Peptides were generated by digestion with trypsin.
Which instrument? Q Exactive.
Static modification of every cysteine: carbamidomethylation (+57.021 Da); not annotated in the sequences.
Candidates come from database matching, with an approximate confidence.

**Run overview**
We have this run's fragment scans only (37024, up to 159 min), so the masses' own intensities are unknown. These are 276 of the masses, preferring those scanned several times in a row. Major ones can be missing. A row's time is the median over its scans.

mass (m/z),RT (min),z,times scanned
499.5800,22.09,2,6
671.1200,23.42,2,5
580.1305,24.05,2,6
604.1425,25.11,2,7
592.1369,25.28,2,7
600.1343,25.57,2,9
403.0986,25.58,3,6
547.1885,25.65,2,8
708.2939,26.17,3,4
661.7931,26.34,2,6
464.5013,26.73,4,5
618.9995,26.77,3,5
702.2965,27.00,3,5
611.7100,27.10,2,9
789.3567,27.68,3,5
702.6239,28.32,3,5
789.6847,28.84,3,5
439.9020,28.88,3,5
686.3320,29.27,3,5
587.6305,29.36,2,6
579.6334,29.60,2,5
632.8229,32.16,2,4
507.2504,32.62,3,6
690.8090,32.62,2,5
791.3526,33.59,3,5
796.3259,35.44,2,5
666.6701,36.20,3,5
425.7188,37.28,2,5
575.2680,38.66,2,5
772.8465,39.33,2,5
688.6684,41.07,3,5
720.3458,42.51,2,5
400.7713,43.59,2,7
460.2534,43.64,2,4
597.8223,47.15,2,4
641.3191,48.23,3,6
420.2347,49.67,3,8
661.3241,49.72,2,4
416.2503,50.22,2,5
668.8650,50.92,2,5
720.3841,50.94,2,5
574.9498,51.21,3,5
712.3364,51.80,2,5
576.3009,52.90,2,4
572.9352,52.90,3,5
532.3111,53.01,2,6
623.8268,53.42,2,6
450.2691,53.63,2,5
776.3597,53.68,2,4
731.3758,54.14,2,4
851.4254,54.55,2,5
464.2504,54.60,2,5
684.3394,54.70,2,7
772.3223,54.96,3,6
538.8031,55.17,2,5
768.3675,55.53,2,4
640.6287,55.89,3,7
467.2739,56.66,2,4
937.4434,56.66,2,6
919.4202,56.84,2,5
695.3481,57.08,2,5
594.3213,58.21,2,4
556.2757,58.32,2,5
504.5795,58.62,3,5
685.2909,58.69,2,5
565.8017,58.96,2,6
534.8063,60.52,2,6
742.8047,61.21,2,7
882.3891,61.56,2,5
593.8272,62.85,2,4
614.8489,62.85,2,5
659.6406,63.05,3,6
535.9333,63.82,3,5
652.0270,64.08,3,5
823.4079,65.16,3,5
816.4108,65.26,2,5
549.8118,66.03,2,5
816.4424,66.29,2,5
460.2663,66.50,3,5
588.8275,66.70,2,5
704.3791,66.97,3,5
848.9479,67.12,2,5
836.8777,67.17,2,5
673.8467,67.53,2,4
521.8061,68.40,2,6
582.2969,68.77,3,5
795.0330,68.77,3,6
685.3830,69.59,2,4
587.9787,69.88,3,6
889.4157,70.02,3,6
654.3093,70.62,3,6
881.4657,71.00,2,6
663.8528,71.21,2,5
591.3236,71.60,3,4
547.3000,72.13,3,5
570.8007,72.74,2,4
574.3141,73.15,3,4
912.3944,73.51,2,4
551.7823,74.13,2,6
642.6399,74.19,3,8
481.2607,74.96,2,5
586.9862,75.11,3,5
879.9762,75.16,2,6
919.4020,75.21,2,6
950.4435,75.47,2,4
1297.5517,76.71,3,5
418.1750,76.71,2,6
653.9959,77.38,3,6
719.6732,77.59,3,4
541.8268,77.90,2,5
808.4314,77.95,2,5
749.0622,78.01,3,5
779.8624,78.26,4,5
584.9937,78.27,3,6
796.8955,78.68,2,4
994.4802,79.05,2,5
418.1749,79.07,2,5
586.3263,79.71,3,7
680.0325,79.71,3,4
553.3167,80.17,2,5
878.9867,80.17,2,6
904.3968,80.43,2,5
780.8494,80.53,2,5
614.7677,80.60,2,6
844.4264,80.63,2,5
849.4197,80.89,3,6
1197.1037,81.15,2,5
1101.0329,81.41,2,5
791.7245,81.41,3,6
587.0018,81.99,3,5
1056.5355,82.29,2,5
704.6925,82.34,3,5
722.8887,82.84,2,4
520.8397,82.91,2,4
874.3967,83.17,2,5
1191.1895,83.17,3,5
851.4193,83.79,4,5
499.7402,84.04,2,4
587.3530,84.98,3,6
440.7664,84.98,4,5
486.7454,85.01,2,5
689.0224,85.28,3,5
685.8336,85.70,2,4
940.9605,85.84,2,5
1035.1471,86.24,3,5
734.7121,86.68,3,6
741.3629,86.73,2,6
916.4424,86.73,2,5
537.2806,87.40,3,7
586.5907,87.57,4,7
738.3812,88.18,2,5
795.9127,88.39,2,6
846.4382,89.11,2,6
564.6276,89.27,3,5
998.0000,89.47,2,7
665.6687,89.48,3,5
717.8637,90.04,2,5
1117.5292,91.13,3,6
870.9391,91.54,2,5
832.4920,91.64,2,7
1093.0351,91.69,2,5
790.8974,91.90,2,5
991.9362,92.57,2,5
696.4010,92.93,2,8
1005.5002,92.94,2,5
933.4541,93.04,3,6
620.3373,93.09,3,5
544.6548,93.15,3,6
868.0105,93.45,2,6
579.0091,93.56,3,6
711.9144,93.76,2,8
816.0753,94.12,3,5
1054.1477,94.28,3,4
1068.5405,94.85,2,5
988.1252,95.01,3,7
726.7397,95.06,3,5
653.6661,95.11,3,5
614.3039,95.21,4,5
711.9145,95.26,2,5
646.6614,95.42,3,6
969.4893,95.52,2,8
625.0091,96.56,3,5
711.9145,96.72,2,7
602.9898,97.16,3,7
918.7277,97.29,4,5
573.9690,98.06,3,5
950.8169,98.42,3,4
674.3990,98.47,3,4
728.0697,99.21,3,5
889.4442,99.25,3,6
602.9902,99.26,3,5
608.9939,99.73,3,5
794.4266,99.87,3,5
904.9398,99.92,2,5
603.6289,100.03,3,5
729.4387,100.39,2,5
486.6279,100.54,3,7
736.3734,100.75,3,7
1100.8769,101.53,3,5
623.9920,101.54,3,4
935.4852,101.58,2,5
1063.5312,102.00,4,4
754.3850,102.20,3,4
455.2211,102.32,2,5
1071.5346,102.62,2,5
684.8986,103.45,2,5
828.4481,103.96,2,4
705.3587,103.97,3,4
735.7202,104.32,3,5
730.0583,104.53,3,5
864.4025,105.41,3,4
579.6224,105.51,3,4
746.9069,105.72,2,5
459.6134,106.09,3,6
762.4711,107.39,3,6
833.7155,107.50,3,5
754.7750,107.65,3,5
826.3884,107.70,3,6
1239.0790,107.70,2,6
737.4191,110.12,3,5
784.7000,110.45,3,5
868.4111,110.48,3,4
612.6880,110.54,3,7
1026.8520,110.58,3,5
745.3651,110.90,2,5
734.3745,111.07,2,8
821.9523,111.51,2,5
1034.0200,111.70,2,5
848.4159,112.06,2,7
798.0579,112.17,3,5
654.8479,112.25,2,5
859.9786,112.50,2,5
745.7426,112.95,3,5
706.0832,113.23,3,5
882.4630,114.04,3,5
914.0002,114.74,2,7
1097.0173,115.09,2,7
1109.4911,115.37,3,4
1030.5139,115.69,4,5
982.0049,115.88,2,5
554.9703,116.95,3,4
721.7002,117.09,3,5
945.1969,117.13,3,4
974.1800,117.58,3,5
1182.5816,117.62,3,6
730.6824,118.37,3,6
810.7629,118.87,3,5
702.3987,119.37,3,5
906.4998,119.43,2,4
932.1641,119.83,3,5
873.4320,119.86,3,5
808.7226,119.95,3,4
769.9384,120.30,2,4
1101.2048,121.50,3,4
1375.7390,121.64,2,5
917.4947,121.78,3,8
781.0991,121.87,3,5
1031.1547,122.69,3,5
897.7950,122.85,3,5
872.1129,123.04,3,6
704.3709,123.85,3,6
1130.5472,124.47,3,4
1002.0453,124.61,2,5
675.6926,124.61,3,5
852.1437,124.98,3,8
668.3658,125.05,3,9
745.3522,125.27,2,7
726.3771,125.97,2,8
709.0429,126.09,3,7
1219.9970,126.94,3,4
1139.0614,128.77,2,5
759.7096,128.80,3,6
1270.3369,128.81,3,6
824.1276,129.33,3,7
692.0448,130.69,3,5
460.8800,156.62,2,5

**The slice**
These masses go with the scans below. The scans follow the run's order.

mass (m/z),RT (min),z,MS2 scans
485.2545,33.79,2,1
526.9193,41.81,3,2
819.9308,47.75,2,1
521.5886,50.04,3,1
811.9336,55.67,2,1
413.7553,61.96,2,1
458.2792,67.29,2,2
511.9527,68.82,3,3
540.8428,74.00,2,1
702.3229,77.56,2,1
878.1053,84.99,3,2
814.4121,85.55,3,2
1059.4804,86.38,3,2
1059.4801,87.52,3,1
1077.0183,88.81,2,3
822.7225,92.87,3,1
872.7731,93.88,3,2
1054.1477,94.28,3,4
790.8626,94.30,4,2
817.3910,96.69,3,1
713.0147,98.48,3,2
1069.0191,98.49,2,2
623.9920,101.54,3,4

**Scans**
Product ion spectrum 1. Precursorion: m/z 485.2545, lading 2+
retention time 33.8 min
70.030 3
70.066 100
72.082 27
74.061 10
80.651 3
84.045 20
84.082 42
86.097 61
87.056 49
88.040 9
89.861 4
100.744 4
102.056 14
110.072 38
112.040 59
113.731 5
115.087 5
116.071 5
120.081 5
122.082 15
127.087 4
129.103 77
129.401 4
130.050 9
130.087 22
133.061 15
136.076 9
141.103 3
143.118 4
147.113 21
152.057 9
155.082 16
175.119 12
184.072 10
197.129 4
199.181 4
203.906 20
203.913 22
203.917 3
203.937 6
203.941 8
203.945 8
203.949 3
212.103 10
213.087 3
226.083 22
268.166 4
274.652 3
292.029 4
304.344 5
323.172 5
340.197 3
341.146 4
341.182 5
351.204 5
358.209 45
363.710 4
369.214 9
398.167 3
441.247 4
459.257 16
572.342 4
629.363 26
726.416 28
Leading candidate: (+42.01)-SNPGLTPNK (0.99)
Peak assignments: 70.066: imm(P); 74.061: imm(T); 84.082: imm(K-NH3); 86.097: imm(L/I); 87.056: imm(N); 102.056: a1; 129.103: y1-H2O; 130.050: b1; 130.087: y1-NH3; 147.113: y1; 226.083: b2-H2O; 268.166: internal-PGL; 340.197: y3-H2O; 341.146: b3; 341.182: y3-NH3; 358.209: y3; 363.710: y7++; 369.214: internal-PGLT; 398.167: b4; 441.247: y4-H2O; 459.257: y4; 572.342: y5; 629.363: y6; 726.416: y7

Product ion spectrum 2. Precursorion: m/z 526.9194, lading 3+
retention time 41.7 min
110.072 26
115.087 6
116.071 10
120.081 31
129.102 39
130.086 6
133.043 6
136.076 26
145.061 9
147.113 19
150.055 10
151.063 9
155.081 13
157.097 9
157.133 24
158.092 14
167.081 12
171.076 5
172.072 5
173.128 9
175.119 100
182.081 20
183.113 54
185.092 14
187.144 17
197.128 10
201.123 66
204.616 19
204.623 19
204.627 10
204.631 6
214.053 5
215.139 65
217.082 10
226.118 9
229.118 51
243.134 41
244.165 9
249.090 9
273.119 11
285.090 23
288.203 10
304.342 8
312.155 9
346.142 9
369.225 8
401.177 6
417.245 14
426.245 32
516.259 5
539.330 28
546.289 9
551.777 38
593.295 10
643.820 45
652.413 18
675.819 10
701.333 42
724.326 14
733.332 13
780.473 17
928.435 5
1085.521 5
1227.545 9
Leading candidate: LDTM(+15.99)AAEREELER (0.99)
Peak assignments: 158.092: y1-NH3; 175.119: y1; 201.123: a2; 229.118: b2; 312.155: b3-H2O; 417.245: y3; 516.259: y8++; 546.289: y4; 551.777: y9++; 643.820: y11-CH4SO++; 675.819: y11++; 701.333: y12-CH4SO++; 724.326: y12-H2O++; 733.332: y12++; 1085.521: y9-NH3

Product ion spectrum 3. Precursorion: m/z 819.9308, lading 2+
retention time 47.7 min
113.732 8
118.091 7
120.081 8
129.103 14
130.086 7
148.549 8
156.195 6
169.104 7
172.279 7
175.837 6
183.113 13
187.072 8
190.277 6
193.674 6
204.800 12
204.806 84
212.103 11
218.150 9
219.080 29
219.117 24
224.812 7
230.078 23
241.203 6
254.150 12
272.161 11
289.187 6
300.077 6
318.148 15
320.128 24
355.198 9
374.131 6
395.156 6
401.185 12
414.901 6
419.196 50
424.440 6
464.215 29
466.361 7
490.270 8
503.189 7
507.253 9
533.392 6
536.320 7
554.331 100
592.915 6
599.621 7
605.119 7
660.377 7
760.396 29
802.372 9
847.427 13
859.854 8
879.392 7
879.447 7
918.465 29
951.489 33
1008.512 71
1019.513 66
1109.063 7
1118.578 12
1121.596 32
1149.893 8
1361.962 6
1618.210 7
Leading candidate: VTAM(+15.99)VLGPGDQPPAAAK (0.99)
Peak assignments: 129.103: y1-H2O; 130.086: y1-NH3; 183.113: b2-H2O; 212.103: internal-GPG; 218.150: y2; 254.150: b3-H2O; 272.161: b3; 289.187: y3; 318.148: internal-AM(+15.99)V; 320.128: internal-TAM(+15.99); 355.198: b4-CH4SO; 401.185: b4-H2O; 419.196: b4; 554.331: y6; 951.489: y10; 1008.512: y11; 1118.578: b12-CH4SO; 1121.596: y12

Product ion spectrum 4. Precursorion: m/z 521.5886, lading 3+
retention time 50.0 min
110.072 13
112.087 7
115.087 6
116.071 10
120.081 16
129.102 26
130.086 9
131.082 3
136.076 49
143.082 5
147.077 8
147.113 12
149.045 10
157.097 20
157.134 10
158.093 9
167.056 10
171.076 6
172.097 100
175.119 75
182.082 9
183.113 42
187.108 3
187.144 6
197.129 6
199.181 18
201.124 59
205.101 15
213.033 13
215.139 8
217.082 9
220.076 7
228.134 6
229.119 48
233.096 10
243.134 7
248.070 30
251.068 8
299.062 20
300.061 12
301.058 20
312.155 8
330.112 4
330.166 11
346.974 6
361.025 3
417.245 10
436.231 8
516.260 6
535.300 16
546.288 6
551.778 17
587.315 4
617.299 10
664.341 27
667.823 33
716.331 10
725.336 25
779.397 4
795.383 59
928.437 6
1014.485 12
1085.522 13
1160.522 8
Against scan 2, the neutral mass is about 15.99 Da lighter. Shared peaks include scan 2's b2, y1, y3, y4, y8++ and y9++. Shifted by that mass, divided by the ion's charge: that scan's y11++ to 667.823, y12++ to 725.336.
Leading candidate: LDTMAAEREELER (0.99)
Peak assignments: 112.087: imm(R-NH3); 158.093: y1-NH3; 175.119: y1; 201.124: a2; 229.119: b2; 312.155: b3-H2O; 330.166: b3; 417.245: y3; 516.260: y8++; 546.288: y4; 551.778: y9++; 617.299: y10++; 667.823: y11++; 716.331: y12-H2O++; 725.336: y12++; 1014.485: y8-NH3; 1085.522: y9-NH3

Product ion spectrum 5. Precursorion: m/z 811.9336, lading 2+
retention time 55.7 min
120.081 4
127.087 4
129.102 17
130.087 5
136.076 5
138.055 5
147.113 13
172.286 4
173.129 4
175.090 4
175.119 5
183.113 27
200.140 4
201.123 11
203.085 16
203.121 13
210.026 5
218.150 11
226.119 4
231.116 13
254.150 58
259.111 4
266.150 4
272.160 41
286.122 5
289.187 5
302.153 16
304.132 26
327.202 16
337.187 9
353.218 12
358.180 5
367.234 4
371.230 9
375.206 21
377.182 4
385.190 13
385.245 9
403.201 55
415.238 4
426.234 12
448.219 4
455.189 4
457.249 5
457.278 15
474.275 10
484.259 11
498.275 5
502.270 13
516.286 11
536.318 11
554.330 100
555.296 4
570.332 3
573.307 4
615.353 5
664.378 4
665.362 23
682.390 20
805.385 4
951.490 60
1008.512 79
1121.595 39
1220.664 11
Compared with scan 3, this peptide measures about 15.99 Da lighter. The peaks in common include that scan's b3, y2, y3, y6, y10, y11 and y12. Shifted by that mass: that scan's b4 to 403.201.
Leading candidate: VTAMVLGPGDQPPAAAK (0.99)
Peak assignments: 129.102: y1-H2O; 130.087: y1-NH3; 147.113: y1; 173.129: a2; 175.090: internal-AM-CO; 183.113: b2-H2O; 200.140: y2-H2O; 201.123: b2; 203.085: internal-AM; 203.121: internal-MV-CO; 218.150: y2; 226.119: internal-QP; 231.116: internal-MV; 254.150: b3-H2O; 266.150: internal-PPA; 272.160: b3; 286.122: internal-TAM-H2O; 289.187: y3; 302.153: internal-AMV; 304.132: internal-TAM; 337.187: internal-PPAA; 367.234: internal-VLGP; 375.206: a4; 385.190: b4-H2O; 403.201: b4; 415.238: internal-AMVL; 457.278: y5; 474.275: a5; 484.259: b5-H2O; 502.270: b5; 554.330: y6; 615.353: b6; 665.362: y7-NH3; 682.390: y7; 951.490: y10; 1008.512: y11; 1121.595: y12; 1220.664: y13

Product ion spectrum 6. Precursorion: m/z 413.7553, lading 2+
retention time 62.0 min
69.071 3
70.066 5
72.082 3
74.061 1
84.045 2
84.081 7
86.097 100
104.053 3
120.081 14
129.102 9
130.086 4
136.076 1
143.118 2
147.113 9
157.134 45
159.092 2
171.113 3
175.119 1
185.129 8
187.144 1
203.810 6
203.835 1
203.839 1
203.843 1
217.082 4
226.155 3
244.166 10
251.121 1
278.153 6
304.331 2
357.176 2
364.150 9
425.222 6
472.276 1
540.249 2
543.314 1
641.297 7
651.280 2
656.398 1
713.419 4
Leading candidate: IGLADLPK (0.90)
Peak assignments: 70.066: imm(P); 84.081: imm(K-NH3); 86.097: imm(L/I); 129.102: y1-H2O; 130.086: y1-NH3; 143.118: a2; 147.113: y1; 157.134: internal-LA-CO; 171.113: b2; 185.129: internal-LA; 226.155: y2-H2O; 244.166: y2; 357.176: internal-GLAD; 472.276: y4; 543.314: y5; 656.398: y6; 713.419: y7

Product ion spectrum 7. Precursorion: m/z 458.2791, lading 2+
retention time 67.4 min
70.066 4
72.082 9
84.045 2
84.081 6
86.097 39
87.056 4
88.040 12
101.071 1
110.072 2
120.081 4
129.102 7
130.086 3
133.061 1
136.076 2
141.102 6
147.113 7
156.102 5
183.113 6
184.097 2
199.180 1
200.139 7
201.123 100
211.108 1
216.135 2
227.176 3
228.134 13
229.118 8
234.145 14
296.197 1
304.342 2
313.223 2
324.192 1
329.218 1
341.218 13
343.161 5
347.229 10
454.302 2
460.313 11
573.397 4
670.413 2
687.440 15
Leading candidate: DINILLSK (0.99)
Peak assignments: 84.081: imm(K-NH3); 86.097: imm(L/I); 87.056: imm(N); 88.040: a1; 129.102: y1-H2O; 130.086: y1-NH3; 147.113: y1; 199.180: internal-IL-CO; 200.139: internal-IN-CO; 201.123: a2; 211.108: b2-H2O; 216.135: y2-H2O; 227.176: internal-IL; 228.134: internal-IN; 229.118: b2; 234.145: y2; 329.218: y3-H2O; 341.218: internal-INI; 343.161: b3; 347.229: y3; 454.302: internal-INIL; 460.313: y4; 573.397: y5; 670.413: y6-NH3; 687.440: y6

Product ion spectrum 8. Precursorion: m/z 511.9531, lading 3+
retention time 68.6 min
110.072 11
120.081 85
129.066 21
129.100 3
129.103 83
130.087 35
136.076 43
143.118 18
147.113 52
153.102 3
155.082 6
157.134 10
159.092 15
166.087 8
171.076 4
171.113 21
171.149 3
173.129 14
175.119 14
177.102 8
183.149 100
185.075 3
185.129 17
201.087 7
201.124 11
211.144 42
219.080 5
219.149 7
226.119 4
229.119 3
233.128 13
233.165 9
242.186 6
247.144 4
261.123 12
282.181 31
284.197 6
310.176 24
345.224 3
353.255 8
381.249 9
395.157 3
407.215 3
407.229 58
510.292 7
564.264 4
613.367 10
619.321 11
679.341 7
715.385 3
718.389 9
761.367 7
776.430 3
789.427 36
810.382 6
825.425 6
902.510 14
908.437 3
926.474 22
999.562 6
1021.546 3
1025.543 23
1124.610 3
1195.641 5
Leading candidate: GAPLAVVTFRDPYK (0.99)
Peak assignments: 120.081: imm(F); 129.066: b2; 129.103: y1-H2O; 130.087: y1-NH3; 136.076: imm(Y); 147.113: y1; 226.119: b3; 282.181: internal-APL; 284.197: internal-LAV; 310.176: y2; 381.249: internal-PLAV; 407.229: y3; 825.425: y6; 926.474: y7; 1025.543: y8; 1124.610: y9; 1195.641: y10

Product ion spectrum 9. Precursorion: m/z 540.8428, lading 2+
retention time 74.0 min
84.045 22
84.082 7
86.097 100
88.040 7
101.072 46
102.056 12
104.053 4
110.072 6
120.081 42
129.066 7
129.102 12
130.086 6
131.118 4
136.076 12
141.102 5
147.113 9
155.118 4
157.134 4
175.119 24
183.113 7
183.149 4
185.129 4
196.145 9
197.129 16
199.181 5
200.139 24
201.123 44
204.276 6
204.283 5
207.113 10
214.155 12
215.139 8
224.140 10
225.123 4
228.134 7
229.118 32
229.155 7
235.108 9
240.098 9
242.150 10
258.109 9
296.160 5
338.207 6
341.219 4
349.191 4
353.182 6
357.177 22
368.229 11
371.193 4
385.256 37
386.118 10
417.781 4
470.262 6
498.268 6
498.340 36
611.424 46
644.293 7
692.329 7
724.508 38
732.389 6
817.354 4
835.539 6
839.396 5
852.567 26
Leading candidate: VEQLILPIR (0.99)
Peak assignments: 84.045: imm(E-H2O); 86.097: imm(L/I); 101.072: imm(Q); 102.056: imm(E); 175.119: y1; 201.123: a2; 214.155: internal-QL-CO; 229.118: b2; 240.098: internal-EQ-H2O; 242.150: internal-QL; 258.109: internal-EQ; 353.182: internal-EQL-H2O; 357.177: b3; 368.229: y3-NH3; 371.193: internal-EQL; 385.256: y3; 470.262: b4; 498.340: y4; 611.424: y5; 724.508: y6; 835.539: y7-NH3; 852.567: y7

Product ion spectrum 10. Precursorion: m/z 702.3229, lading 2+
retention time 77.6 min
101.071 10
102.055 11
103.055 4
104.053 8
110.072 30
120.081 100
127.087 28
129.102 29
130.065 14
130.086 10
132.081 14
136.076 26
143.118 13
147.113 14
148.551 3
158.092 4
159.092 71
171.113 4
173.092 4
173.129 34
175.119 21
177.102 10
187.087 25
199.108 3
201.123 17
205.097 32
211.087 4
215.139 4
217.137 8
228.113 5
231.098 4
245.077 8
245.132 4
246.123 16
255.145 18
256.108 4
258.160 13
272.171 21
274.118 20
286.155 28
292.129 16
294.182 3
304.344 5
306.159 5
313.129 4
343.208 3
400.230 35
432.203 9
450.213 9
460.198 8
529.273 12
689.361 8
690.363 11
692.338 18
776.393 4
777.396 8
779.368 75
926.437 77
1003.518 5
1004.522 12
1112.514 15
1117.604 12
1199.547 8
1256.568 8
Leading candidate: FGSWFSYEGAPR (0.99)
Peak assignments: 102.055: imm(E); 120.081: imm(F); 136.076: imm(Y); 158.092: y1-NH3; 159.092: imm(W); 175.119: y1; 177.102: a2; 187.087: b2-H2O; 205.097: b2; 255.145: y2-NH3; 272.171: y2; 274.118: b3-H2O; 292.129: b3; 343.208: y3; 400.230: y4; 460.198: b4-H2O; 529.273: y5; 692.338: y6; 779.368: y7; 926.437: y8; 1112.514: y9; 1199.547: y10; 1256.568: y11

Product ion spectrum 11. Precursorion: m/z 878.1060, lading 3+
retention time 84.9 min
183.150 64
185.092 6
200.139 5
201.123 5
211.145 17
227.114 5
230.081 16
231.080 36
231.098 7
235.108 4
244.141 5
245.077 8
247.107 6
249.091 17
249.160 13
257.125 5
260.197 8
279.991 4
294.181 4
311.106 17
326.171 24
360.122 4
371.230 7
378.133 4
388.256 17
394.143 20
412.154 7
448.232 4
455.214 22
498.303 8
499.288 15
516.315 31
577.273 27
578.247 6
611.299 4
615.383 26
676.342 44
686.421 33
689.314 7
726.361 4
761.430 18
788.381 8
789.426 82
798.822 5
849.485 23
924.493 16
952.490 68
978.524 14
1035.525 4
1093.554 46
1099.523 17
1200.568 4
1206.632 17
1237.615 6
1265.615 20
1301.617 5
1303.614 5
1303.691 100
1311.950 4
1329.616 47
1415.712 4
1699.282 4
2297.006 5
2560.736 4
Leading candidate: SRGFEVLYM(+15.99)TEPIDEYAVQQLK (0.99)
Peak assignments: 183.150: internal-PI-CO; 211.145: internal-PI; 227.114: b2-NH3; 231.080: internal-M(+15.99)T-H2O; 231.098: internal-TE; 235.108: internal-YA; 244.141: b2; 245.077: internal-DE; 249.091: internal-M(+15.99)T; 257.125: internal-QQ; 260.197: y2; 311.106: internal-YM(+15.99); 326.171: internal-PID; 360.122: internal-M(+15.99)TE-H2O; 371.230: y3-NH3; 378.133: internal-M(+15.99)TE; 388.256: y3; 394.143: internal-YM(+15.99)T-H2O; 412.154: internal-YM(+15.99)T; 448.232: b4; 455.214: internal-EPID; 498.303: y4-H2O; 499.288: y4-NH3; 516.315: y4; 577.273: b5; 615.383: y5; 676.342: b6; 686.421: y6; 689.314: internal-PIDEYA; 761.430: a7; 789.426: b7; 849.485: y7; 924.493: a8; 952.490: b8; 978.524: y8; 1035.525: b9-CH4SO; 1093.554: y9; 1099.523: b9; 1200.568: b10; 1206.632: y10; 1265.615: b11-CH4SO; 1301.617: a11; 1303.691: y11; 1329.616: b11; 1415.712: y12-NH3

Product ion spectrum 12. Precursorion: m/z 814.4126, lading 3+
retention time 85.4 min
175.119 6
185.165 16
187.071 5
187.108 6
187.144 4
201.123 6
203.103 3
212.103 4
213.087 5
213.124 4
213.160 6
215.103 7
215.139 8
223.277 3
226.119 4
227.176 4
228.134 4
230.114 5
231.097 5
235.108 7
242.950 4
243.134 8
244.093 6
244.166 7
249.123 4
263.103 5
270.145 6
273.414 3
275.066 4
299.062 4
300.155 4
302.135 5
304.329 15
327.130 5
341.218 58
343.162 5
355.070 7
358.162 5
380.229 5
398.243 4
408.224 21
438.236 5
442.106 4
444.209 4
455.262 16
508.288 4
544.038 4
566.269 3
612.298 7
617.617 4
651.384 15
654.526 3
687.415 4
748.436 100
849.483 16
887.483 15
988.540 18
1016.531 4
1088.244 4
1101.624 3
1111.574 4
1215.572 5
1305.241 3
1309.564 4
Leading candidate: VDQTSVNSGSLLEDFTPPVNPPK (0.90)
Peak assignments: 187.108: a2; 201.123: internal-SL; 212.103: internal-NP; 215.103: b2; 215.139: internal-LE-CO; 227.176: internal-LL; 228.134: y4++; 230.114: internal-QT; 235.108: internal-DF-CO; 243.134: internal-LE; 244.093: internal-DQ; 244.166: y2; 249.123: internal-FT; 263.103: internal-DF; 341.218: y3; 343.162: b3; 358.162: internal-LED; 408.224: internal-PPVN; 438.236: y4-NH3; 444.209: b4; 455.262: y4; 612.298: b6-H2O; 651.384: y6; 748.436: y7; 849.483: y8; 1111.574: y10

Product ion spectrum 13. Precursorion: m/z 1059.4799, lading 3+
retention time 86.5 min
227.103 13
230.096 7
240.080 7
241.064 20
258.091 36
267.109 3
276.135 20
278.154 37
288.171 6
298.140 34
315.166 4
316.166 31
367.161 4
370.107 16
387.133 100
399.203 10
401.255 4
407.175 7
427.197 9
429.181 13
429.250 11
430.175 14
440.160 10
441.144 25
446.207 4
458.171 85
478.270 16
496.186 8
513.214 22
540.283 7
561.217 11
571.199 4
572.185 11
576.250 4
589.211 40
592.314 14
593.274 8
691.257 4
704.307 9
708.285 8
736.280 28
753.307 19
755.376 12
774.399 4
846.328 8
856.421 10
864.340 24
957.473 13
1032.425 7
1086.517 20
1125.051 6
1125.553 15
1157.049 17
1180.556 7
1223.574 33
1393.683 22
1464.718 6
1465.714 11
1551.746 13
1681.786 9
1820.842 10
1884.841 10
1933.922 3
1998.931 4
Leading candidate: CPEAMFQPAFLGM(+15.99)ESAGIHETTYNSIMK (0.99)
Peak assignments: 227.103: internal-PE; 230.096: a2; 240.080: b2-H2O; 258.091: b2; 267.109: internal-HE; 276.135: internal-FQ; 278.154: y2; 298.140: internal-PEA; 315.166: internal-NSI; 316.166: internal-PAF; 387.133: b3; 407.175: internal-MFQ; 429.181: internal-PEAM; 429.250: internal-PAFL; 430.175: a4; 440.160: b4-H2O; 446.207: internal-NSIM; 458.171: b4; 478.270: y4; 561.217: a5; 571.199: b5-H2O; 576.250: internal-PEAMF; 589.211: b5; 592.314: y5; 704.307: internal-PEAMFQ; 708.285: a6; 736.280: b6; 755.376: y6; 846.328: b7-H2O; 856.421: y7; 864.340: b7; 957.473: y8; 1032.425: b9; 1086.517: y9; 1125.051: y21-CH4SO++; 1125.553: y21-CH4SO++ isotope; 1157.049: y21++; 1223.574: y10; 1393.683: y12; 1464.718: y13; 1551.746: y14; 1820.842: y17-CH4SO; 1884.841: y17; 1933.922: y18-CH4SO

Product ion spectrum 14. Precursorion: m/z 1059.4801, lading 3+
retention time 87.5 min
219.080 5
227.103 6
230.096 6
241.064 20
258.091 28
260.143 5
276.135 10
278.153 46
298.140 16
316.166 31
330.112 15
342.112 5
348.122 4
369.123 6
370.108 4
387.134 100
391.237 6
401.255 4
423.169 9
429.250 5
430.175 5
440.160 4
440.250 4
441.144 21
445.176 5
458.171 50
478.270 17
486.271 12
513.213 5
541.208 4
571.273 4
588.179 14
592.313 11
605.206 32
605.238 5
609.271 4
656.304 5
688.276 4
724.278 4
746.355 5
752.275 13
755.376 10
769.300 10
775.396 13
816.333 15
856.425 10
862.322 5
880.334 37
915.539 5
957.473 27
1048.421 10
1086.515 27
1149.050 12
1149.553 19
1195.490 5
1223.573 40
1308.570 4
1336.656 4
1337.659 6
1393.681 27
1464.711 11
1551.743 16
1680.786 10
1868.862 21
Same precursor as scan 13. A modification may sit on another residue here, which would move the fragments between the two sites. The peaks in common include scan 13's y6, y7, y8, y9, y10, y12, y13 and y14.
Leading candidate: CPEAM(+15.99)FQPAFLGMESAGIHETTYNSIMK (0.99)
Peak assignments: 219.080: internal-AM(+15.99); 227.103: internal-PE; 230.096: a2; 258.091: b2; 260.143: y2-H2O; 276.135: internal-FQ; 278.153: y2; 298.140: internal-PEA; 316.166: internal-PAF; 330.112: internal-EAM(+15.99)-H2O; 348.122: internal-EAM(+15.99); 369.123: b3-H2O; 387.134: b3; 391.237: y3; 423.169: internal-M(+15.99)FQ; 429.250: internal-PAFL; 430.175: a4; 440.160: b4-H2O; 445.176: internal-PEAM(+15.99); 458.171: b4; 478.270: y4; 486.271: internal-PAFLG; 541.208: b5-CH4SO; 592.313: y5; 605.206: b5; 688.276: b6-CH4SO; 724.278: a6; 752.275: b6; 755.376: y6; 816.333: b7-CH4SO; 856.425: y7; 862.322: b7-H2O; 880.334: b7; 957.473: y8; 1048.421: b9; 1086.515: y9; 1149.050: y21++; 1149.553: y21++ isotope; 1195.490: b10; 1223.573: y10; 1308.570: b11; 1336.656: y11; 1337.659: y11 isotope; 1393.681: y12; 1464.711: y13; 1551.743: y14; 1680.786: y15; 1868.862: y17

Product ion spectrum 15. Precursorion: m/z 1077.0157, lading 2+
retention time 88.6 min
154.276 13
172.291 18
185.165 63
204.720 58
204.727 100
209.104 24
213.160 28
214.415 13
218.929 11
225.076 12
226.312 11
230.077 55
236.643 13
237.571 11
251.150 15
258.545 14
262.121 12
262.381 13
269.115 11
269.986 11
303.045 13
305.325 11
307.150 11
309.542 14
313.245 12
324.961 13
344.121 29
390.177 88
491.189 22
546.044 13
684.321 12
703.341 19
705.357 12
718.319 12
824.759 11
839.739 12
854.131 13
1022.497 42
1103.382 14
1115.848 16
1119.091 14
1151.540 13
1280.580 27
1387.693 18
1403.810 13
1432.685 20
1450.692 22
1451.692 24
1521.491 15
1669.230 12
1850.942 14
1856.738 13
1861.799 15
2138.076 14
Leading candidate: VINDNFGIEEGLM(+15.99)TTIHAY (0.90)
Peak assignments: 185.165: a2; 213.160: b2; 344.121: internal-NDN; 390.177: y3; 491.189: internal-NDNF; 703.341: b6; 705.357: y6; 1022.497: y9; 1151.540: y10; 1280.580: y11; 1432.685: y13-H2O; 1450.692: y13; 1451.692: y13 isotope

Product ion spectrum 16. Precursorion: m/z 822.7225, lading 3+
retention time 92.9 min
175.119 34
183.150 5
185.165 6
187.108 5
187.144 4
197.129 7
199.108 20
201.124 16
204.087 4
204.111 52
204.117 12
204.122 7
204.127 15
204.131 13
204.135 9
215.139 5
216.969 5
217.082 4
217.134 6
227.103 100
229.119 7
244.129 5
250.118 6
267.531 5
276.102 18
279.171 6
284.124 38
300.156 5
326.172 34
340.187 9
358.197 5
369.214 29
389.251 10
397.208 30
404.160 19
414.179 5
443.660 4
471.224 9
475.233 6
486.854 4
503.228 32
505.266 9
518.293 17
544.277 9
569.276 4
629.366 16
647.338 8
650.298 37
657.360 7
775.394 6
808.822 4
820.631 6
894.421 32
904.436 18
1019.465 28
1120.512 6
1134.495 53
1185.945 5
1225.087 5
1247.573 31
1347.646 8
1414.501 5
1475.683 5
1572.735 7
Leading candidate: M(+15.99)QQVFPFPEVLDDEQEETLR (0.99)
Peak assignments: 175.119: y1; 276.102: b2; 326.172: internal-PEV; 389.251: y3; 404.160: b3; 471.224: internal-PFPE; 475.233: a4; 503.228: b4; 518.293: y4; 647.338: y5; 650.298: b5; 775.394: y6; 894.421: b7; 904.436: y7; 1019.465: y8; 1120.512: b9; 1134.495: y9; 1247.573: y10; 1475.683: y12; 1572.735: y13

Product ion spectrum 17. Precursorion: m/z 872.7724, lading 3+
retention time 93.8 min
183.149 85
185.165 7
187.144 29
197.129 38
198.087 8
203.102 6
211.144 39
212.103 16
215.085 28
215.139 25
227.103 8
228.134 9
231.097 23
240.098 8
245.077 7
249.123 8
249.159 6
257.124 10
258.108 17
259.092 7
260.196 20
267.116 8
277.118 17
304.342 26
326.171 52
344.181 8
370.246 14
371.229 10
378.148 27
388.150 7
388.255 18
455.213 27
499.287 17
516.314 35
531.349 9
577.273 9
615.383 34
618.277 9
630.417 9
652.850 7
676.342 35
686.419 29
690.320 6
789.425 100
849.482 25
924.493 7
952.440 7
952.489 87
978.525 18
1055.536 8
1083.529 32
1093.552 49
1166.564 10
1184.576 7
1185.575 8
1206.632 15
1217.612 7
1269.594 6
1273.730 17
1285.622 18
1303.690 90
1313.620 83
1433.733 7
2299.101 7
Compared with scan 11, this peptide measures about 16.00 Da lighter. The peaks in common include that scan's y4, y5, y6, y7, y8, y9, y10 and y11. Moved by the same mass: that scan's b9 to 1083.529, b10 to 1184.576, b11 to 1313.620.
Leading candidate: SRGFEVLYMTEPIDEYAVQQLK (0.99)
Peak assignments: 183.149: internal-PI-CO; 203.102: internal-TE-CO; 211.144: internal-PI; 227.103: internal-EP; 228.134: internal-VQ; 231.097: internal-TE; 245.077: internal-DE; 249.123: internal-FE-CO; 257.124: internal-QQ; 260.196: y2; 277.118: internal-FE; 326.171: internal-PID; 370.246: y3-H2O; 371.229: y3-NH3; 388.255: y3; 455.213: internal-EPID; 499.287: y4-NH3; 516.314: y4; 577.273: b5; 615.383: y5; 618.277: internal-PIDEY; 676.342: b6; 686.419: y6; 789.425: b7; 849.482: y7; 924.493: a8; 952.489: b8; 978.525: y8; 1055.536: a9; 1083.529: b9; 1093.552: y9; 1166.564: b10-H2O; 1184.576: b10; 1185.575: b10 isotope; 1206.632: y10; 1285.622: a11; 1303.690: y11; 1313.620: b11; 2299.101: y19-NH3

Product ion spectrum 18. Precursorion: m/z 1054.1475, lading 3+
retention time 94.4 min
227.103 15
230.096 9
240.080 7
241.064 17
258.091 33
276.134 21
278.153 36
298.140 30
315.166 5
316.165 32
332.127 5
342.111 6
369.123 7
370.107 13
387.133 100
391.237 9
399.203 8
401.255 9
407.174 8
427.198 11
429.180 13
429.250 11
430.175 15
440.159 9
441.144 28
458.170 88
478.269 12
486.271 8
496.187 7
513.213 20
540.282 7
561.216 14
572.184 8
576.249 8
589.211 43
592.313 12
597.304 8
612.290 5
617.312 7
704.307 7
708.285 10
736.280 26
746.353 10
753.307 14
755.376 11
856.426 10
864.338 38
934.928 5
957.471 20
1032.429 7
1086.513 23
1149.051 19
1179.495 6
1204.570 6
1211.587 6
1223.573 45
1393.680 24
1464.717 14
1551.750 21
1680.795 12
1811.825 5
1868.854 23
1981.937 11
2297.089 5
Compared with scan 13, the neutral mass is about 16.00 Da lighter. Recurring here: scan 13's y6, y7, y8, y9, y10, y12, y13 and y14. Moved by the same mass, divided by the ion's charge: that scan's y17 to 1868.854, y21++ to 1149.051.
Leading candidate: CPEAMFQPAFLGMESAGIHETTYNSIMK (0.99)
Peak assignments: 227.103: internal-PE; 230.096: a2; 240.080: b2-H2O; 258.091: b2; 276.134: internal-FQ; 278.153: y2; 298.140: internal-PEA; 315.166: internal-NSI; 316.165: internal-PAF; 332.127: internal-EAM; 369.123: b3-H2O; 387.133: b3; 391.237: y3; 407.174: internal-MFQ; 429.180: internal-PEAM; 429.250: internal-PAFL; 430.175: a4; 440.159: b4-H2O; 458.170: b4; 478.269: y4; 486.271: internal-PAFLG; 561.216: a5; 576.249: internal-PEAMF; 589.211: b5; 592.313: y5; 612.290: y10++; 617.312: internal-PAFLGM; 704.307: internal-PEAMFQ; 708.285: a6; 736.280: b6; 755.376: y6; 856.426: y7; 864.338: b7; 934.928: y17++; 957.471: y8; 1032.429: b9; 1086.513: y9; 1149.051: y21++; 1179.495: b10; 1204.570: y22-NH3++; 1223.573: y10; 1393.680: y12; 1464.717: y13; 1551.750: y14; 1680.795: y15; 1811.825: y16; 1868.854: y17; 1981.937: y18; 2297.089: y21

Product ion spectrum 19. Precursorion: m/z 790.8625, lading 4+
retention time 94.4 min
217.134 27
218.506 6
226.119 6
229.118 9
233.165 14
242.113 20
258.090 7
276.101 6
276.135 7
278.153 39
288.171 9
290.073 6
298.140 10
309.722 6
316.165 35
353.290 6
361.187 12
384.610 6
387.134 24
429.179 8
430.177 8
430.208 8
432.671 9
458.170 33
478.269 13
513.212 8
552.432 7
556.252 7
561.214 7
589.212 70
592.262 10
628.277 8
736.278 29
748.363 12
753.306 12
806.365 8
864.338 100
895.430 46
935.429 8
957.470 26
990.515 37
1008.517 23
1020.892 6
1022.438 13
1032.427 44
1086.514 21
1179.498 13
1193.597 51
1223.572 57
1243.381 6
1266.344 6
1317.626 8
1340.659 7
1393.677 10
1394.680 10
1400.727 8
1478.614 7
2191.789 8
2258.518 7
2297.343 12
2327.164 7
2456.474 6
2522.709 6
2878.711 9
The same neutral mass as scan 18, in a different charge state and at about the same time. Shared peaks include that scan's b9, b10, y2, y4, y8, y9, y10 and y12.
Leading candidate: CPEAMFQPAFLGMESAGIHETTYNSIMK (0.99)
Peak assignments: 226.119: internal-QP; 258.090: b2; 276.135: internal-FQ; 278.153: y2; 298.140: internal-PEA; 316.165: internal-PAF; 387.134: b3; 429.179: internal-PEAM; 430.177: a4; 458.170: b4; 478.269: y4; 561.214: a5; 589.212: b5; 736.278: b6; 864.338: b7; 957.470: y8; 1032.427: b9; 1086.514: y9; 1179.498: b10; 1223.572: y10; 1393.677: y12; 1394.680: y12 isotope

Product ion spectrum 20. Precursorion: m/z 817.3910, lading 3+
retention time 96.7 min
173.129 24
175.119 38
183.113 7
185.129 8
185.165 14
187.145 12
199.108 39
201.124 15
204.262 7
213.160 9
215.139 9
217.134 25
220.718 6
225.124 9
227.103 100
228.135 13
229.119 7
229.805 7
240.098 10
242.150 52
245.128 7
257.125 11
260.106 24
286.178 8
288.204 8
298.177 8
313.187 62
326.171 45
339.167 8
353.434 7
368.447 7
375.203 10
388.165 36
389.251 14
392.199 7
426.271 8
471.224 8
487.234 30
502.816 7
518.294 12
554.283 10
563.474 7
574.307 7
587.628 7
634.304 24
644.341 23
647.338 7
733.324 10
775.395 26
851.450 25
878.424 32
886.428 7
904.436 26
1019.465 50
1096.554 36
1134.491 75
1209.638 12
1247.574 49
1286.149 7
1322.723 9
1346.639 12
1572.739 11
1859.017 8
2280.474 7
Relative to scan 16, the neutral mass is about 15.99 Da lighter. The peaks in common include that scan's y4, y5, y6, y7, y8, y9, y10 and y13. Shifted by that mass: that scan's b2 to 260.106, b3 to 388.165, b4 to 487.234, b5 to 634.304, b7 to 878.424.
Leading candidate: MQQVFPFPEVLDDEQEETLR (0.99)
Peak assignments: 175.119: y1; 260.106: b2; 288.204: y2; 326.171: internal-PEV; 375.203: internal-QVF; 388.165: b3; 389.251: y3; 392.199: internal-FPF; 471.224: internal-PFPE; 487.234: b4; 518.294: y4; 554.283: internal-PEVLD; 634.304: b5; 647.338: y5; 775.395: y6; 878.424: b7; 886.428: y7-H2O; 904.436: y7; 1019.465: y8; 1134.491: y9; 1247.574: y10; 1346.639: y11; 1572.739: y13

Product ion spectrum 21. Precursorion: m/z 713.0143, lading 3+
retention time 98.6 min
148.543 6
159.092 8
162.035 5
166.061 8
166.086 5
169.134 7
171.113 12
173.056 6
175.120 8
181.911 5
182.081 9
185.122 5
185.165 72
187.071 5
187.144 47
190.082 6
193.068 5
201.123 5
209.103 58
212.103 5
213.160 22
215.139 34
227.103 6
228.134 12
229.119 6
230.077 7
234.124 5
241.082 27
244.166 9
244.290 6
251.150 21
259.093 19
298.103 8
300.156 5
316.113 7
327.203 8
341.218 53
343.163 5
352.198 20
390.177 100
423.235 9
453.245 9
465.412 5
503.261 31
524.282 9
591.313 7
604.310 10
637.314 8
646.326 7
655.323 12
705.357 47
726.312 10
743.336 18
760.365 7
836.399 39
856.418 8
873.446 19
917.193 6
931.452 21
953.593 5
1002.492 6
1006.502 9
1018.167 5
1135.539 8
Against scan 15, the neutral mass is about 16.00 Da lighter. The peaks in common include that scan's b2, y3 and y6. Moved by the same mass: scan 15's y9 to 1006.502, y10 to 1135.539.
Leading candidate: VINDNFGIEEGLMTTIHAY (0.99)
Peak assignments: 171.113: internal-GI; 182.081: y1; 185.165: a2; 187.071: internal-EG; 187.144: internal-TI-CO; 209.103: internal-HA; 213.160: b2; 215.139: internal-TI; 228.134: internal-IN; 230.077: internal-ND; 241.082: internal-EE-H2O; 251.150: internal-IH; 259.093: internal-EE; 298.103: internal-EEG-H2O; 300.156: internal-GIE; 316.113: internal-EEG; 327.203: b3; 343.163: internal-IND; 352.198: internal-TIH; 390.177: y3; 423.235: internal-TIHA; 453.245: internal-TTIH; 503.261: y4; 604.310: y5; 705.357: y6; 743.336: b7-NH3; 760.365: b7; 836.399: y7; 856.418: b8-NH3; 873.446: b8; 1002.492: b9; 1006.502: y9; 1135.539: y10

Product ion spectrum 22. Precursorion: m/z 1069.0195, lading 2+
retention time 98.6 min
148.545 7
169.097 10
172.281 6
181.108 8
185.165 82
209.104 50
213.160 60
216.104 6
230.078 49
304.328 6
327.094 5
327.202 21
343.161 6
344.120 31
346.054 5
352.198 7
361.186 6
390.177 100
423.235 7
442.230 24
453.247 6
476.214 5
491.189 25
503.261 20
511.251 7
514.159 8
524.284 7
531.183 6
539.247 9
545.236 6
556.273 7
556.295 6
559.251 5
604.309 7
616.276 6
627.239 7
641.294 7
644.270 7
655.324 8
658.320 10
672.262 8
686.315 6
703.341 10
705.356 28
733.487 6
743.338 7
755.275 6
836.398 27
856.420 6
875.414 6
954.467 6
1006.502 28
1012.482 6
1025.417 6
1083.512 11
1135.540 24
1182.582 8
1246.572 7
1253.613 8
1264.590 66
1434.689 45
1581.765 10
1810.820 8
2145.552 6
Same neutral mass as scan 21, at another charge and at about the same time. The peaks in common include that scan's b3, y3, y4, y5, y6, y7, y9 and y10.
Leading candidate: VINDNFGIEEGLMTTIHAY (0.99)
Peak assignments: 181.108: internal-HA-CO; 185.165: a2; 209.104: internal-HA; 213.160: b2; 230.078: internal-ND; 327.202: b3; 343.161: internal-IND; 344.120: internal-NDN; 352.198: internal-TIH; 390.177: y3; 423.235: internal-TIHA; 442.230: b4; 453.247: internal-TTIH; 491.189: internal-NDNF; 503.261: y4; 539.247: b5-NH3; 556.273: b5; 604.309: y5; 686.315: b6-NH3; 703.341: b6; 705.356: y6; 743.338: b7-NH3; 836.398: y7; 856.420: b8-NH3; 1006.502: y9; 1135.540: y10; 1246.572: y11-H2O; 1264.590: y11; 1434.689: y13; 1581.765: y14; 1810.820: y16

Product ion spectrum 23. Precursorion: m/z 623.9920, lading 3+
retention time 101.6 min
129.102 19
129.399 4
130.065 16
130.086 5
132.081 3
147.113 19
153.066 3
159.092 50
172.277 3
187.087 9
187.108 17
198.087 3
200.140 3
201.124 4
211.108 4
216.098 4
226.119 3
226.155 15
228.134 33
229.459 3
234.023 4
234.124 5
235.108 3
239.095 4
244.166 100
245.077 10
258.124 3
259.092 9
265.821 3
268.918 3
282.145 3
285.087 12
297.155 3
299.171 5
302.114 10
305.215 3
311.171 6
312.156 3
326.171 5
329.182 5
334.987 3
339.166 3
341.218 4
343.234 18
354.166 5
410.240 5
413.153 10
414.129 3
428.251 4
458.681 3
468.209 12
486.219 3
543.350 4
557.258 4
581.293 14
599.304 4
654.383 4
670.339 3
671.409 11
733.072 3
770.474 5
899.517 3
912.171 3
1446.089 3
Leading candidate: EEINLAWDEVQSLVPK (0.99)
Peak assignments: 129.102: y1-H2O; 130.086: y1-NH3; 147.113: y1; 159.092: imm(W); 198.087: internal-QS-H2O; 200.140: internal-IN-CO; 201.124: internal-SL; 216.098: internal-QS; 226.155: y2-H2O; 228.134: internal-IN; 244.166: y2; 245.077: internal-DE; 258.124: internal-AW; 259.092: b2; 299.171: internal-NLA; 302.114: internal-WD; 311.171: internal-QSL-H2O; 329.182: internal-QSL; 341.218: internal-INL; 343.234: y3; 354.166: b3-H2O; 428.251: internal-VQSL; 468.209: b4-H2O; 486.219: b4; 543.350: y5; 581.293: b5-H2O; 599.304: b5; 654.383: y6-NH3; 670.339: b6; 671.409: y6; 770.474: y7; 899.517: y8

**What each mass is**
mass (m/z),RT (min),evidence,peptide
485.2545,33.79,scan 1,(+42.01)-SNPGLTPNK
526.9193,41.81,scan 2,LDTM(+15.99)AAEREELER
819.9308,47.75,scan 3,VTAM(+15.99)VLGPGDQPPAAAK
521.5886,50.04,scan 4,LDTMAAEREELER
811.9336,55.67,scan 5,VTAMVLGPGDQPPAAAK
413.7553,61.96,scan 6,IGLADLPK
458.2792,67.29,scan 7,DINILLSK
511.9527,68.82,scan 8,GAPLAVVTFRDPYK
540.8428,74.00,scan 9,VEQLILPIR
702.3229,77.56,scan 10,FGSWFSYEGAPR
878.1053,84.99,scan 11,SRGFEVLYM(+15.99)TEPIDEYAVQQLK
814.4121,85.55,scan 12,VDQTSVNSGSLLEDFTPPVNPPK
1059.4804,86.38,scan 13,CPEAMFQPAFLGM(+15.99)ESAGIHETTYNSIMK
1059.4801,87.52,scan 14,CPEAM(+15.99)FQPAFLGMESAGIHETTYNSIMK
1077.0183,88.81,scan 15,VINDNFGIEEGLM(+15.99)TTIHAY
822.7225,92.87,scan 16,M(+15.99)QQVFPFPEVLDDEQEETLR
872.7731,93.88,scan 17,SRGFEVLYMTEPIDEYAVQQLK
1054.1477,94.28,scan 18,CPEAMFQPAFLGMESAGIHETTYNSIMK
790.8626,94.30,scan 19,CPEAMFQPAFLGMESAGIHETTYNSIMK
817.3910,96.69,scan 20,MQQVFPFPEVLDDEQEETLR
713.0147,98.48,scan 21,VINDNFGIEEGLMTTIHAY
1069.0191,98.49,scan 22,VINDNFGIEEGLMTTIHAY
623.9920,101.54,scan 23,EEINLAWDEVQSLVPK